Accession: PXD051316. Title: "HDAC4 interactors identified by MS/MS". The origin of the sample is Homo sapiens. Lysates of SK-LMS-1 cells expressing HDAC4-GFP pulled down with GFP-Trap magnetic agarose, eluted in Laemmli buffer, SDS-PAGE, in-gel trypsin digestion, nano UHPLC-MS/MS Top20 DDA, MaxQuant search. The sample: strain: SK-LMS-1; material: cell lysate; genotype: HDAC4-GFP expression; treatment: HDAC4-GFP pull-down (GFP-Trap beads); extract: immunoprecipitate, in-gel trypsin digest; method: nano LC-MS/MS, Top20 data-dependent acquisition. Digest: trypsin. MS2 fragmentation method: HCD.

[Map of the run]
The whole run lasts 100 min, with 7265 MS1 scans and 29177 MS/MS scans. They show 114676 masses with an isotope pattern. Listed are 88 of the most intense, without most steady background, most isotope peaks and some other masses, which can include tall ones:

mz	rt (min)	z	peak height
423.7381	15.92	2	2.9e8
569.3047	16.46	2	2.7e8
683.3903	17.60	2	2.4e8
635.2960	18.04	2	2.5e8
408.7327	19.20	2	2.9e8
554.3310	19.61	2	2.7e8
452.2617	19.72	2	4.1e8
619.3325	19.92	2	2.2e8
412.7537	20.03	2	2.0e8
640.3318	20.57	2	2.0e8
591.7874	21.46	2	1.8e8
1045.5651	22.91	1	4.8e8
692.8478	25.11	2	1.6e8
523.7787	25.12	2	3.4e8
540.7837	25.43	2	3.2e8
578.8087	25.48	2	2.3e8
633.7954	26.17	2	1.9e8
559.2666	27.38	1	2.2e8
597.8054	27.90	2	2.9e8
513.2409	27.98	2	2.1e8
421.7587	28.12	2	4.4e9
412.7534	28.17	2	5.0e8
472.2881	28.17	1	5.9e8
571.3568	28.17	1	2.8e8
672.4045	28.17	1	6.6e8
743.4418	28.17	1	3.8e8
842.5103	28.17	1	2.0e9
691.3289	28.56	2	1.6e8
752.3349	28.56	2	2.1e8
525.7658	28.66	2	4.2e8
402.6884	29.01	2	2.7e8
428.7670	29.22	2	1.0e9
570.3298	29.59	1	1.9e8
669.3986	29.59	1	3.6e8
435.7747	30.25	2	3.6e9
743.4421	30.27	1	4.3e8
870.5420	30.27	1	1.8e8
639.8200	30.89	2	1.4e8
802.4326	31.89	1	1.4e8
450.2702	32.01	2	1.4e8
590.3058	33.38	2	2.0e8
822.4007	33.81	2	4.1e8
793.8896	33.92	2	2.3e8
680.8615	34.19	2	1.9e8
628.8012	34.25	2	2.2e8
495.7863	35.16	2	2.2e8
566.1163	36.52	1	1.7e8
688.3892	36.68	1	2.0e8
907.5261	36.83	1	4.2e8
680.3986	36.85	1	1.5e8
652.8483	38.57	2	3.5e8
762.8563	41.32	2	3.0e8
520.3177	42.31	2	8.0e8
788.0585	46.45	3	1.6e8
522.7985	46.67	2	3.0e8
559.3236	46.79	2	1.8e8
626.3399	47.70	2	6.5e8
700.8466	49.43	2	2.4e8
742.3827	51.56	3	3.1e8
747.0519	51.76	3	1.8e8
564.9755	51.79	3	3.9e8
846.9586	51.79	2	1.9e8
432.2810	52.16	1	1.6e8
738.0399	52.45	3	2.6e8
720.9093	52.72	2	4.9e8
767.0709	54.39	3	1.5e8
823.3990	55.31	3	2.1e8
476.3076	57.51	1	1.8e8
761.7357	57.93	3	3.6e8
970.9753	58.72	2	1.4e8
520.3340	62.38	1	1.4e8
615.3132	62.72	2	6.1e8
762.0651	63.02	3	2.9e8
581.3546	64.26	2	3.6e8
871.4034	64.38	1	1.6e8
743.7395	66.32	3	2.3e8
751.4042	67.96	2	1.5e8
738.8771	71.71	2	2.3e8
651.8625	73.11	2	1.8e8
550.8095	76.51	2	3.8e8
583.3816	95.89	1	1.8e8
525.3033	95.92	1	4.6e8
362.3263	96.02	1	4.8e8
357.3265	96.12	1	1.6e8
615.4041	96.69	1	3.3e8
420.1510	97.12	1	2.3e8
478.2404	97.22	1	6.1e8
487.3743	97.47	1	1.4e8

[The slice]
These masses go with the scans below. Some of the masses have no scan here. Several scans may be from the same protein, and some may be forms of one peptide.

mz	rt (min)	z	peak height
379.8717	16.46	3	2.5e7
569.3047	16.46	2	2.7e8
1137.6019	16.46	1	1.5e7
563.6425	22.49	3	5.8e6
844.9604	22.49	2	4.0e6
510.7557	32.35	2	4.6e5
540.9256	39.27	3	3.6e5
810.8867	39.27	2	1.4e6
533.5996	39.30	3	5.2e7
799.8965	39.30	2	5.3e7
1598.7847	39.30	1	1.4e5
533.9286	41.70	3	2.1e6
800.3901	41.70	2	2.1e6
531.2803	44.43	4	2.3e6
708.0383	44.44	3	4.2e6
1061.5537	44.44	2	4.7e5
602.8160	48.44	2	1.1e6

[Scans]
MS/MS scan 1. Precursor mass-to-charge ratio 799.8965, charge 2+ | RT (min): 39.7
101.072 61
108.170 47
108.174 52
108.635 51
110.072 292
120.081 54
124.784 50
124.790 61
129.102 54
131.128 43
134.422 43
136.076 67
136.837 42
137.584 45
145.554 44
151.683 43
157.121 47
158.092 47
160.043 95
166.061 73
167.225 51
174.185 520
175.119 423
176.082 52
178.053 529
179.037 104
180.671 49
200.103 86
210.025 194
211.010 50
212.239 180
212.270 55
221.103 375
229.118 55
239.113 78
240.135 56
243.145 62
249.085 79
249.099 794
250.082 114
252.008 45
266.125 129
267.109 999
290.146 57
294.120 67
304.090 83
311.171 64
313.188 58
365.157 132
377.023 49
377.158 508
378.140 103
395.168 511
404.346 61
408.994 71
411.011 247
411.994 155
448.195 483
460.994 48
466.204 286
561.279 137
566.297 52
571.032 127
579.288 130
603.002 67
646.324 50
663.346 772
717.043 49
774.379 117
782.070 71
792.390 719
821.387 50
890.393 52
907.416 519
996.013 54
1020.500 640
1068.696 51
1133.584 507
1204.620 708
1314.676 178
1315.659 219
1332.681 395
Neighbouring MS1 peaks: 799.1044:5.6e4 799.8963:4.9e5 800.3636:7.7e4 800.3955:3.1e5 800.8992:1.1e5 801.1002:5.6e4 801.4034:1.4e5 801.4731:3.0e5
Candidates:
- EHQALLDEPYLDR (secure)
Source protein: Histone deacetylase 4 (HDAC4, P56524)
Interpreted peaks:
mz,ion
101.072,Imm-Q
110.072,Imm-H
136.076,Imm-Y
158.092,y1-NH3
175.119,y1
200.103,int(QA)
229.118,int(LD)
239.113,a2
249.099,b2-H2O
266.125,int(HQ)
267.109,b2
290.146,y2
313.188,int(QAL)
377.158,b3-H2O
378.140,b3-NH3
395.168,b3
448.195,b4-H2O
466.204,b4
561.279,b5-H2O
566.297,y4
579.288,b5
646.324,y5-NH3
663.346,y5
774.379,y6-H2O
792.390,y6
890.393,y7-NH3
907.416,y7
1020.500,y8
1133.584,y9
1204.620,y10
1314.676,y11-H2O
1315.659,y11-NH3
1332.681,y11

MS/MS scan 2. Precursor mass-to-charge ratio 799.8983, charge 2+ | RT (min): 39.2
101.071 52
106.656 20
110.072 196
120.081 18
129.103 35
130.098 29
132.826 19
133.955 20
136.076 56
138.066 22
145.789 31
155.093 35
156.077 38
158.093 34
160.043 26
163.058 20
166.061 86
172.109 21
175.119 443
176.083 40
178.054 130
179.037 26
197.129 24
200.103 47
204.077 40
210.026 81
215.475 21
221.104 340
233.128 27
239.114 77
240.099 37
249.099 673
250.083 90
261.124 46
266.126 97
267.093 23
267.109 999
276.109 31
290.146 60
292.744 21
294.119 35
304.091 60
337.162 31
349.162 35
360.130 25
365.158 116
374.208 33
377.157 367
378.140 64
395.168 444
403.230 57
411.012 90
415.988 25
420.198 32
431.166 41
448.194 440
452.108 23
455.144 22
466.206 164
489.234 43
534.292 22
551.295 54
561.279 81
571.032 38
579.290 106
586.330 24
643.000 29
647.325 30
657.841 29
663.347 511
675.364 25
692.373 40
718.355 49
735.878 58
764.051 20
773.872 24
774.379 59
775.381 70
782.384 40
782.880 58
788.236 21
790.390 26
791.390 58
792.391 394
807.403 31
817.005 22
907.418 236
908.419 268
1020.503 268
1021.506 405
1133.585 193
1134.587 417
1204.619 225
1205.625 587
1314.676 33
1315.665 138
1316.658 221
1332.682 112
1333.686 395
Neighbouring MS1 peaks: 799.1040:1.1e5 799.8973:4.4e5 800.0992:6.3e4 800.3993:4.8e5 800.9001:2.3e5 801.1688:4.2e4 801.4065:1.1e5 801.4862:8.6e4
Same precursor as scan 1. The peaks in common include that scan's y2, y5, y6, y7, y8, y9, y10 and y11.
Candidates:
- EHQALLDEPYLDR (secure)
Source protein: Histone deacetylase 4 (HDAC4, P56524)
Interpreted peaks:
mz,ion
101.071,Imm-Q
110.072,Imm-H
136.076,Imm-Y
158.093,y1-NH3
172.109,int(QA-CO)
175.119,y1
200.103,int(QA)
233.128,int(PY-CO)
239.114,a2
249.099,b2-H2O
261.124,int(PY)
266.126,int(HQ)
267.109,b2
290.146,y2
337.162,int(HQA)
374.208,int(PYL)
377.157,b3-H2O
378.140,b3-NH3
395.168,b3
403.230,y3
448.194,b4-H2O
466.206,b4
489.234,int(PYLD)
551.295,a5
561.279,b5-H2O
579.290,b5
657.841,y11-H2O++
663.347,y5
692.373,b6
774.379,y6-H2O
792.391,y6
807.403,b7
907.418,y7
908.419,y7 M+1
1020.503,y8
1133.585,y9
1204.619,y10
1314.676,y11-H2O
1315.665,y11-NH3
1316.658,y11-NH3 M+1
1332.682,y11

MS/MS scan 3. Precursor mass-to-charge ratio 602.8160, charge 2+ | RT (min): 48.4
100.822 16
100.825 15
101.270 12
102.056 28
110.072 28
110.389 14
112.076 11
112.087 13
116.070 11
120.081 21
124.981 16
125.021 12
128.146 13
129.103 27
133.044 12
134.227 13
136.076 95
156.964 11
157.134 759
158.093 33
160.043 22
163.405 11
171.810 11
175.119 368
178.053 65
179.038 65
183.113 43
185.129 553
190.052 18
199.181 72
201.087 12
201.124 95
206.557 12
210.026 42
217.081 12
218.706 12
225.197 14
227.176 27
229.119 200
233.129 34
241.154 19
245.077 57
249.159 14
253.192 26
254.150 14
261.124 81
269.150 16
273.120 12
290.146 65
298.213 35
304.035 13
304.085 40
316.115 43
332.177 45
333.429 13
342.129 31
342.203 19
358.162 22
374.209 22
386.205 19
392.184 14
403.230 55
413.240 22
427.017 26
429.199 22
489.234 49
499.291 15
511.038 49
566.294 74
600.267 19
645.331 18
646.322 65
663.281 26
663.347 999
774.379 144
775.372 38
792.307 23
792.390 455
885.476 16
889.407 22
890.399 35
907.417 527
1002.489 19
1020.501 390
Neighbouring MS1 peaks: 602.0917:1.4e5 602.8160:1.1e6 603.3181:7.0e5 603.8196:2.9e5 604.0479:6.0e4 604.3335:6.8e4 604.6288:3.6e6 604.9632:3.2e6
Against scan 1, this peptide measures about 394.16 Da lighter. Shared peaks include scan 1's y1, y2, y4, y5, y6, y7 and y8. Moved by the same mass: scan 1's b5 to 185.129 (b2 here).
Candidates:
- ALLDEPYLDR (secure)
Source protein: Histone deacetylase 4 (HDAC4, P56524)
Interpreted peaks:
mz,ion
102.056,Imm-E
112.087,Imm-R-NH3
136.076,Imm-Y
157.134,a2
158.093,y1-NH3
175.119,y1
185.129,b2
199.181,int(LL-CO)
201.124,int(LD-CO)
217.081,int(DE-CO)
227.176,int(LL)
229.119,int(LD)
233.129,int(PY-CO)
245.077,int(DE)
261.124,int(PY)
273.120,y2-NH3
290.146,y2
298.213,b3
332.177,y5++
342.129,int(DEP)
342.203,int(LLD)
358.162,int(LDE)
374.209,int(PYL)
386.205,y3-NH3
392.184,int(YLD)
403.230,y3
413.240,b4
489.234,int(PYLD)
566.294,y4
645.331,y5-H2O
646.322,y5-NH3
663.347,y5
774.379,y6-H2O
792.390,y6
889.407,y7-H2O
907.417,y7
1002.489,y8-H2O
1020.501,y8

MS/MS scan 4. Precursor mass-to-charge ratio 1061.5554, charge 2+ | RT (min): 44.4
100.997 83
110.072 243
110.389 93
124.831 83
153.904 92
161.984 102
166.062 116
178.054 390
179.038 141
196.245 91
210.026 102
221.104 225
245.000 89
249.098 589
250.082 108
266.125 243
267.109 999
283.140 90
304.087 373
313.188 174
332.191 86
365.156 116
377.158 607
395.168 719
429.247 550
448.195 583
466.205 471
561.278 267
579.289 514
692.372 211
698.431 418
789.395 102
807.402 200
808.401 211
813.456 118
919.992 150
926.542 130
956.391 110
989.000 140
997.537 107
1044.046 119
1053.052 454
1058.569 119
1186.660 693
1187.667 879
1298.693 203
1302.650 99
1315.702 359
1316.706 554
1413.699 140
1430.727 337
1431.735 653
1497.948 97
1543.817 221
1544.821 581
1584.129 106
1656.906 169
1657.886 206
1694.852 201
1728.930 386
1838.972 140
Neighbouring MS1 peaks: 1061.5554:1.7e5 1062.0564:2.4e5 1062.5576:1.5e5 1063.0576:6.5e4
Compared with scan 2, this peptide measures about 523.31 Da heavier. The peaks in common include scan 2's b2, b3, b4, b5, b6 and b7. Moved by the same mass: that scan's y1 to 698.431 (y6 here), y2 to 813.456 (y7 here), y3 to 926.542 (y8 here), y5 to 1186.660 (y10 here), y6 to 1315.702 (y11 here).
Candidates:
- EHQALLDEPYLDRLPGQK (secure)
Source protein: Histone deacetylase 4 (HDAC4, P56524)
Interpreted peaks:
mz,ion
110.072,Imm-H
249.098,b2-H2O
266.125,int(HQ)
267.109,b2
283.140,int(PGQ)
313.188,int(QAL)
332.191,y3
377.158,b3-H2O
395.168,b3
429.247,y4
448.195,b4-H2O
466.205,b4
561.278,b5-H2O
579.289,b5
692.372,b6
698.431,y6
789.395,b7-H2O
807.402,b7
813.456,y7
919.992,y16-NH3++
926.542,y8
1186.660,y10
1187.667,y10 M+1
1315.702,y11
1316.706,y11 M+1
1413.699,y12-NH3
1430.727,y12
1543.817,y13
1656.906,y14
1838.972,y16-NH3

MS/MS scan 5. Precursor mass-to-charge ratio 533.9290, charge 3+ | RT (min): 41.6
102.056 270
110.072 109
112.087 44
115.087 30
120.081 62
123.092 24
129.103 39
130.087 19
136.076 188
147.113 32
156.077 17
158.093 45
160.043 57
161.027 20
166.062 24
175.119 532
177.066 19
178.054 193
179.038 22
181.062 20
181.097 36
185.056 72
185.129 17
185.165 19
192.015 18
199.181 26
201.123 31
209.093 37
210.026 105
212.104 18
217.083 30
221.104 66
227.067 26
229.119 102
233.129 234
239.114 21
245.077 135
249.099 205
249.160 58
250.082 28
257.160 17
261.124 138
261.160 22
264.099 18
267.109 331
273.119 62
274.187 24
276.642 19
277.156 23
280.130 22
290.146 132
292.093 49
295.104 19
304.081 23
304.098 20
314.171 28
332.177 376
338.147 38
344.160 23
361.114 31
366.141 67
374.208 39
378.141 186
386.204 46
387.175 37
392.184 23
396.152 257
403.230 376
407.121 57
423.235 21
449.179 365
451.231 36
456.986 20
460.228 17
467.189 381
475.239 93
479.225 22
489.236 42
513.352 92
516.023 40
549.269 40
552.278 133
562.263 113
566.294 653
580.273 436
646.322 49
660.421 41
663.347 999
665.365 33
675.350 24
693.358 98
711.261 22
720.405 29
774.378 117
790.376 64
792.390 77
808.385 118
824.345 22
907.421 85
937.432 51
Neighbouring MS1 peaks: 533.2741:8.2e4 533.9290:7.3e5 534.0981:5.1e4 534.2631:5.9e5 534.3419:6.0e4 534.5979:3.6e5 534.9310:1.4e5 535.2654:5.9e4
Relative to scan 2, the neutral mass is about 0.98 Da heavier. The peaks in common include scan 2's b2, y1, y2, y3, y5, y6 and y7. Moved by the same mass: that scan's b3 to 396.152, b4 to 467.189, b5 to 580.273, b6 to 693.358, b7 to 808.385.
Candidates:
- EHQ[Deamidated]ALLDEPYLDR (secure)
Source protein: Histone deacetylase 4 (HDAC4, P56524)
Interpreted peaks:
mz,ion
102.056,a1
110.072,Imm-H
112.087,Imm-R-NH3
136.076,Imm-Y
158.093,y1-NH3
175.119,y1
185.129,int(AL)
201.123,int(LD-CO)
217.083,int(DE-CO)
227.067,int(DE-H2O)
229.119,int(LD)
233.129,int(PY-CO)
239.114,a2
245.077,int(DE)
249.099,b2-H2O
249.160,int(YL-CO)
261.124,int(PY)
267.109,b2
273.119,y2-NH3
277.156,int(YL)
290.146,y2
314.171,int(Q[Deamidated]AL)
332.177,y5++
338.147,int(HQ[Deamidated]A)
374.208,int(PYL)
378.141,b3-H2O
386.204,y3-NH3
392.184,int(YLD)
396.152,b3
403.230,y3
449.179,b4-H2O
451.231,int(HQ[Deamidated]AL)
467.189,b4
489.236,int(PYLD)
549.269,y4-NH3
552.278,a5
562.263,b5-H2O
566.294,y4
580.273,b5
646.322,y5-NH3
663.347,y5
665.365,a6
675.350,b6-H2O
693.358,b6
774.378,y6-H2O
790.376,b7-H2O
792.390,y6
808.385,b7
907.421,y7
937.432,b8

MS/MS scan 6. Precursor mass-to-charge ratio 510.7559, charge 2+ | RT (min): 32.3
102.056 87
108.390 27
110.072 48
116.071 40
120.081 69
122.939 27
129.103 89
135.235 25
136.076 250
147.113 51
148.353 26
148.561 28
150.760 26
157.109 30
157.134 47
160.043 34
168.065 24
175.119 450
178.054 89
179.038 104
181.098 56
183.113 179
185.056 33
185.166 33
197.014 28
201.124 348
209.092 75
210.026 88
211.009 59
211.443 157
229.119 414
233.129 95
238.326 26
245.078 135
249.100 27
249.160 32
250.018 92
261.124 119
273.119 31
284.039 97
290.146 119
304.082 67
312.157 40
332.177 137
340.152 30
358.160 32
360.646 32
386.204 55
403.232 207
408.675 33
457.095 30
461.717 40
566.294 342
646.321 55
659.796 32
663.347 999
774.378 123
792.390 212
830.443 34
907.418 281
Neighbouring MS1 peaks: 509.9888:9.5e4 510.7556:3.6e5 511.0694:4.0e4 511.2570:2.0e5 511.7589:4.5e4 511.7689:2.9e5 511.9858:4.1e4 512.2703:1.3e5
Compared with scan 3, this peptide measures about 184.12 Da lighter. Shared peaks include scan 3's y1, y2, y3, y4, y5, y5++, y6 and y7. Moved by the same mass: that scan's b4 to 229.119 (b2 here).
Candidates:
- LDEPYLDR (secure)
Source protein: Histone deacetylase 4 (HDAC4, P56524)
Interpreted peaks:
mz,ion
102.056,Imm-E
136.076,Imm-Y
157.109,y1-H2O
175.119,y1
201.124,a2
229.119,b2
233.129,int(PY-CO)
245.078,int(DE)
261.124,int(PY)
273.119,y2-NH3
290.146,y2
332.177,y5++
340.152,b3-H2O
358.160,b3
386.204,y3-NH3
403.232,y3
566.294,y4
646.321,y5-NH3
663.347,y5
774.378,y6-H2O
792.390,y6
907.418,y7

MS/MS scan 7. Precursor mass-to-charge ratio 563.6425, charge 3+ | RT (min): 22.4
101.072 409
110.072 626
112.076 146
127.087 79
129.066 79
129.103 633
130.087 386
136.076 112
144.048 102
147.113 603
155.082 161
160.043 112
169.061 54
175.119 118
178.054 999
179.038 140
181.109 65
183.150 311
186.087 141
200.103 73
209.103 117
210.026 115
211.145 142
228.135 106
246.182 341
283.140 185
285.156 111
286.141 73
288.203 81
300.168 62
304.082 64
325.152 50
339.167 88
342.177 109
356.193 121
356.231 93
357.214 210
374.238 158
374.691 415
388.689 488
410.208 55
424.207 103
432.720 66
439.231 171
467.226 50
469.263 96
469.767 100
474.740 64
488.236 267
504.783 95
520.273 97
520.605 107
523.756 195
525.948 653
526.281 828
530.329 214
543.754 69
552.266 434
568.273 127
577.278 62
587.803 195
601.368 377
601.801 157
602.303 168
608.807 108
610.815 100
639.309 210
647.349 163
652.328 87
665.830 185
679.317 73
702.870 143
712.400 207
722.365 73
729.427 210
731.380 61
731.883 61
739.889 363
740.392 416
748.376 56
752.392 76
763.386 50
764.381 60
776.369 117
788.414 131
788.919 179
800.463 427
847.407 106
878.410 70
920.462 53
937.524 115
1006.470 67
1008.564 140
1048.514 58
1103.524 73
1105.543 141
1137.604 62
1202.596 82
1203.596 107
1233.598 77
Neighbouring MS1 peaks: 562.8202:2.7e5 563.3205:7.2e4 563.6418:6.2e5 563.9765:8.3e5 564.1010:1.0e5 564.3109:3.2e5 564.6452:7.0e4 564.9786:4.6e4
Candidates:
- LPGQK[Formyl]EAHAQAGVQVK (probable)
Source protein: Histone deacetylase 4 (HDAC4, P56524)
Interpreted peaks:
mz,ion
101.072,Imm-Q
110.072,Imm-H
129.103,y1-H2O
130.087,y1-NH3
147.113,y1
183.150,a2
211.145,b2
228.135,int(AGV)
246.182,y2
283.140,int(PGQ)
285.156,int(GVQ)
342.177,int(GQK[Formyl])
356.193,int(QAGV)
356.231,y3-H2O
357.214,y3-NH3
374.238,y3
439.231,int(PGQK[Formyl])
469.263,y9++
469.767,y9++ M+1
504.783,y10++
525.948,y15+++
526.281,y15+++ M+1
530.329,y5
568.273,int(PGQK[Formyl]E)
601.368,y6
608.807,b12++
639.309,int(PGQK[Formyl]EA)
647.349,y12++
702.870,y13-NH3++
712.400,y7-NH3
722.365,b14++
729.427,y7
731.380,y14-NH3++
731.883,y14-NH3++ M+1
739.889,y14++
740.392,y14++ M+1
752.392,b7
763.386,b15-NH3++
788.414,y15++
788.919,y15++ M+1
800.463,y8
937.524,y9
1008.564,y10
1137.604,y11

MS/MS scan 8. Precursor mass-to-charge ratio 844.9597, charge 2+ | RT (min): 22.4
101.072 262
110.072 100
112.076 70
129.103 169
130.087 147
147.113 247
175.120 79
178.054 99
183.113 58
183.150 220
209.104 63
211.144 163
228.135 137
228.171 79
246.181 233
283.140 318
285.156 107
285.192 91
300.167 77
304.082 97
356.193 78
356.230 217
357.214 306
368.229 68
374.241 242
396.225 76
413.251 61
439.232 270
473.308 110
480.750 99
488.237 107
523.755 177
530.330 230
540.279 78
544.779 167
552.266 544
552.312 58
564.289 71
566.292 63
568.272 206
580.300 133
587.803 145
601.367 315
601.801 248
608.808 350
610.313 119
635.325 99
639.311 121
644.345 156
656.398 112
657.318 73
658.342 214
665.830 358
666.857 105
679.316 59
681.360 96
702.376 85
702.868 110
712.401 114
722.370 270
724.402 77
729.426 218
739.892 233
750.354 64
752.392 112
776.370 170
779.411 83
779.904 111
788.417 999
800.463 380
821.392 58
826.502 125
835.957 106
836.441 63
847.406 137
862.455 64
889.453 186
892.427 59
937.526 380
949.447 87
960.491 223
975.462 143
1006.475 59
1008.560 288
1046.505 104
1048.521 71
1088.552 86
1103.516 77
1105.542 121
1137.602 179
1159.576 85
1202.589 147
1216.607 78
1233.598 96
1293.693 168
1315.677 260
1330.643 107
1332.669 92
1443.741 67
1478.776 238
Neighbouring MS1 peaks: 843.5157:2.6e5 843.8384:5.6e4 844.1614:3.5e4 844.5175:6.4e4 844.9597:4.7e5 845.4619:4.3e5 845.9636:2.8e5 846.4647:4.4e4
The same neutral mass as scan 7, at another charge and at about the same time. The peaks in common include scan 7's y6, y7, y8, y9, y10, y11, y14++ and y15++.
Candidates:
- LPGQK[Formyl]EAHAQAGVQVK (probable)
Source protein: Histone deacetylase 4 (HDAC4, P56524)
Interpreted peaks:
mz,ion
101.072,Imm-Q
110.072,Imm-H
129.103,y1-H2O
130.087,y1-NH3
147.113,y1
183.150,a2
209.104,int(AH)
211.144,b2
228.135,int(VQ)
228.171,y2-H2O
246.181,y2
283.140,int(PGQ)
285.156,int(QK[Formyl])
356.193,int(QAGV)
356.230,y3-H2O
357.214,y3-NH3
368.229,a4
374.241,y3
396.225,b4
439.232,int(PGQK[Formyl])
473.308,y4
480.750,b9++
530.330,y5
544.779,b10++
552.312,b5
568.272,int(PGQK[Formyl]E)
580.300,b11++
601.367,y6
608.808,b12++
639.311,int(PGQK[Formyl]EA)
658.342,b13++
681.360,b6
702.376,y13-H2O++
702.868,y13-NH3++
712.401,y7-NH3
722.370,b14++
724.402,a7
729.426,y7
739.892,y14++
752.392,b7
779.411,y15-H2O++
779.904,y15-NH3++
788.417,y15++
800.463,y8
835.957,p-H2O++
836.441,p-NH3++
889.453,b8
937.526,y9
960.491,b9
1008.560,y10
1088.552,b10
1137.602,y11
1159.576,b11
1216.607,b12
1293.693,y12
1315.677,b13
1443.741,b14
1478.776,y14

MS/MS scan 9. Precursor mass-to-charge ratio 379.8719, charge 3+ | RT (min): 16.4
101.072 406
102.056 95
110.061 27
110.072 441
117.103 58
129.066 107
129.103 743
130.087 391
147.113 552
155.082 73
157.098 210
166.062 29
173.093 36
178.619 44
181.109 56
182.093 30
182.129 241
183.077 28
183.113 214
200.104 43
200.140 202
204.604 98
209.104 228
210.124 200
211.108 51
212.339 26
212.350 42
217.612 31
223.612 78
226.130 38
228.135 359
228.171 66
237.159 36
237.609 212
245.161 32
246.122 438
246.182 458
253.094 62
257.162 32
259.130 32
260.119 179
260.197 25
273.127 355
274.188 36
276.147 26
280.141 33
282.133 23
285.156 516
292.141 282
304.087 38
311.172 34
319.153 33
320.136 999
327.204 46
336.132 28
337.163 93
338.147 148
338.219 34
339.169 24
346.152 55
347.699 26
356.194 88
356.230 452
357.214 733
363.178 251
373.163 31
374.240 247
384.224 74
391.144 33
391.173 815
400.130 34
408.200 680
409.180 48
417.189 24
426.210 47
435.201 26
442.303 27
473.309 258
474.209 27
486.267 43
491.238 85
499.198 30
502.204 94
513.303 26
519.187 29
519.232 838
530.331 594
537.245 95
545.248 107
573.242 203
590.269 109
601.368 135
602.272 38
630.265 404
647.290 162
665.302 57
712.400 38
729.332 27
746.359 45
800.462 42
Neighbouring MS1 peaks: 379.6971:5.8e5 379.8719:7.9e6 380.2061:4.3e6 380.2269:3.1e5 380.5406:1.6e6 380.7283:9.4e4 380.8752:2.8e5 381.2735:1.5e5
Against scan 8, the neutral mass is about 551.31 Da lighter. Recurring here: that scan's y1, y2, y3, y4, y5, y6 and y8. Shifted by that mass: scan 8's b8 to 338.147 (b3 here), b9 to 409.180 (b4 here), b10 to 537.245 (b5 here), b12 to 665.302 (b7 here).
Candidates:
- EAHAQAGVQVK (secure)
Source protein: Histone deacetylase 4 (HDAC4, P56524)
Interpreted peaks:
mz,ion
101.072,Imm-Q
102.056,a1
110.072,Imm-H
129.066,int(AG)
129.103,y1-H2O
130.087,y1-NH3
147.113,y1
157.098,int(GV)
173.093,a2
181.109,int(AH-CO)
183.077,b2-H2O
200.104,int(AQ)
200.140,int(VQ-CO)
209.104,int(AH)
228.135,int(VQ)
228.171,y2-H2O
237.159,y4++
246.182,y2
260.119,b5-H2O++
280.141,int(AHA)
285.156,int(GVQ)
320.136,b3-H2O
327.204,int(VQV)
337.163,int(HAQ)
338.147,b3
356.194,int(QAGV)
356.230,y3-H2O
357.214,y3-NH3
374.240,y3
384.224,int(GVQV)
391.173,b4-H2O
408.200,int(AHAQ)
409.180,b4
473.309,y4
513.303,y5-NH3
519.232,b5-H2O
530.331,y5
537.245,b5
590.269,b6-H2O
601.368,y6
647.290,b7-H2O
665.302,b7
712.400,y7-NH3
746.359,b8-H2O
800.462,y8

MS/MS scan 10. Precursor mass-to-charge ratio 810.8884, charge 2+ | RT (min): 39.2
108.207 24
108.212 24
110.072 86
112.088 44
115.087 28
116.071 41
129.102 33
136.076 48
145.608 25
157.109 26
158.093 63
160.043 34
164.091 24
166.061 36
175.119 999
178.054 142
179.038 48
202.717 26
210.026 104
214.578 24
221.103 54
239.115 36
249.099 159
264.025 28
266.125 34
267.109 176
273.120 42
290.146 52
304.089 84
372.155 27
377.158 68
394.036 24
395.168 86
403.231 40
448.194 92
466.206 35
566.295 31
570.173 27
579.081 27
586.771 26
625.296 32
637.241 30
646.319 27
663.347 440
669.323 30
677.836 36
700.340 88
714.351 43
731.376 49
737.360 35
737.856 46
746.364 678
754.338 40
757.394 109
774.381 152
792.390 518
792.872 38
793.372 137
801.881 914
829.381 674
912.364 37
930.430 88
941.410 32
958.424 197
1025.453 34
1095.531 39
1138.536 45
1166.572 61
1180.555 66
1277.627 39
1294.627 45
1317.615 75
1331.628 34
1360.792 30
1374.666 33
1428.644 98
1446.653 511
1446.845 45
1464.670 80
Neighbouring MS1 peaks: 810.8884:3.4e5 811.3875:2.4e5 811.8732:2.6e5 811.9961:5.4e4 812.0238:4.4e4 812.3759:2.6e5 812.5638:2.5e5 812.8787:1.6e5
Against scan 2, the neutral mass is about 21.98 Da heavier. Recurring here: that scan's b2, b3, b4, y1, y2, y3, y5 and y6. Shifted by that mass: that scan's b7 to 829.381.
Candidates:
- EHQALLDEPYLDR with a sodium ion in place of a proton (+21.982 Da); the site is not settled (probable)
Source protein: Histone deacetylase 4 (HDAC4, P56524)
Interpreted peaks:
mz,ion
110.072,Imm-H
112.088,Imm-R-NH3
136.076,Imm-Y
157.109,y1-H2O
158.093,y1-NH3
175.119,y1
239.115,a2
249.099,b2-H2O
266.125,int(HQ)
267.109,b2
273.120,y2-NH3
290.146,y2
377.158,b3-H2O
395.168,b3
403.231,y3
448.194,b4-H2O
466.206,b4
566.295,y4
646.319,y5-NH3
663.347,y5
669.323,y11-NH3++
677.836,y11++
737.360,y12-H2O++
737.856,y12-NH3++
746.364,y12++
774.381,y6-H2O
792.390,y6
801.881,p-H2O++
829.381,b7
912.364,y7-NH3
930.430,a8
958.424,b8
1025.453,y8-NH3
1138.536,y9-NH3
1331.628,b11
1428.644,b12-H2O
1446.653,b12

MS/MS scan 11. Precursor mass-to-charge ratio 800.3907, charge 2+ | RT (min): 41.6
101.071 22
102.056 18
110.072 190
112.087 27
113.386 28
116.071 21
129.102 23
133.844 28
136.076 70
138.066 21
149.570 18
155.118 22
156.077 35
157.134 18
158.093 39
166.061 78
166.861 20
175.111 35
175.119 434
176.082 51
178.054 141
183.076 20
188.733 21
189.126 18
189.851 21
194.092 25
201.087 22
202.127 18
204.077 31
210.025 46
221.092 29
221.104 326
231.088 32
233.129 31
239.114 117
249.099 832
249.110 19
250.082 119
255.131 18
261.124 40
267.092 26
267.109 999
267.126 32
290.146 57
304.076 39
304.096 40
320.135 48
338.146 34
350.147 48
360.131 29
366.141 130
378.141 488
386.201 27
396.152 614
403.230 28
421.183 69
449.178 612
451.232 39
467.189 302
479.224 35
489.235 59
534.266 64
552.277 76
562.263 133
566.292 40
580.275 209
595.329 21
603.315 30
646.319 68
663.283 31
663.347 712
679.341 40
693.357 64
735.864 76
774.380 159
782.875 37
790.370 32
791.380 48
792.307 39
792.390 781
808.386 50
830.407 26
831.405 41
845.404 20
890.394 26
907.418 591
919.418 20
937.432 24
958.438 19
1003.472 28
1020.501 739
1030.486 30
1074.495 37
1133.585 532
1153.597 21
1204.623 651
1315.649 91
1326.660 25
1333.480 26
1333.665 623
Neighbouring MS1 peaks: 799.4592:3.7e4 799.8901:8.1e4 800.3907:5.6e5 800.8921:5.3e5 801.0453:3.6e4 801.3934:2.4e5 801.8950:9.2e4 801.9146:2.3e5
The same neutral mass as scan 5, at another charge and at about the same time. The peaks in common include that scan's b8, y1, y2, y3, y4, y5, y6 and y7.
Candidates:
- EHQ[Deamidated]ALLDEPYLDR (secure)
Source protein: Histone deacetylase 4 (HDAC4, P56524)
Interpreted peaks:
mz,ion
102.056,a1
110.072,Imm-H
112.087,Imm-R-NH3
136.076,Imm-Y
158.093,y1-NH3
175.119,y1
201.087,int(Q[Deamidated]A)
233.129,int(PY-CO)
239.114,a2
249.099,b2-H2O
261.124,int(PY)
267.109,b2
290.146,y2
338.146,int(HQ[Deamidated]A)
378.141,b3-H2O
386.201,y3-NH3
396.152,b3
403.230,y3
449.178,b4-H2O
451.232,int(HQ[Deamidated]AL)
467.189,b4
489.235,int(PYLD)
552.277,a5
562.263,b5-H2O
566.292,y4
580.275,b5
646.319,y5-NH3
663.347,y5
693.357,b6
735.864,y12++
774.380,y6-H2O
790.370,b7-H2O
791.380,p-H2O++
792.390,y6
808.386,b7
890.394,y7-NH3
907.418,y7
919.418,b8-H2O
937.432,b8
1003.472,y8-NH3
1020.501,y8
1133.585,y9
1204.623,y10
1315.649,y11-H2O
1333.665,y11

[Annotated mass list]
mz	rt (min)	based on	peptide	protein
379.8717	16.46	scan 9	EAHAQAGVQVK	HDAC4
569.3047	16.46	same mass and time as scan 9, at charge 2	EAHAQAGVQVK	HDAC4
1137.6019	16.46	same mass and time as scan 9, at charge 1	EAHAQAGVQVK	HDAC4
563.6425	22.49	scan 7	LPGQK[Formyl]EAHAQAGVQVK	HDAC4
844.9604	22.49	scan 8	LPGQK[Formyl]EAHAQAGVQVK	HDAC4
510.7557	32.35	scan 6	LDEPYLDR	HDAC4
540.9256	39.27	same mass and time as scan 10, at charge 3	EHQALLDEPYLDR and a sodium ion in place of a proton (+21.982 Da), position not fixed by the fragments	HDAC4
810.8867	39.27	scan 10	EHQALLDEPYLDR plus a sodium ion in place of a proton (+21.982 Da), site not determined	HDAC4
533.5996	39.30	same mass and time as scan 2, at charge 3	EHQALLDEPYLDR	HDAC4
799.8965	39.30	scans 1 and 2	EHQALLDEPYLDR	HDAC4
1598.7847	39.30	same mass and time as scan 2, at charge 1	EHQALLDEPYLDR	HDAC4
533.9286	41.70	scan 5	EHQ[Deamidated]ALLDEPYLDR	HDAC4
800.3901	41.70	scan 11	EHQ[Deamidated]ALLDEPYLDR	HDAC4
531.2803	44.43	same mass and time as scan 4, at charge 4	EHQALLDEPYLDRLPGQK	HDAC4
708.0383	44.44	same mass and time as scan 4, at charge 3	EHQALLDEPYLDRLPGQK	HDAC4
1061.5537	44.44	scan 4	EHQALLDEPYLDRLPGQK	HDAC4
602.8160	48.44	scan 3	ALLDEPYLDR	HDAC4

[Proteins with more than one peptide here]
- Scans 1, 2, 3, 4, 5, 6, 7, 8, 9, 10 and 11: 6 peptides of Histone deacetylase 4 (HDAC4, P56524). These scans cover residues 531-559 of its 1084 residues.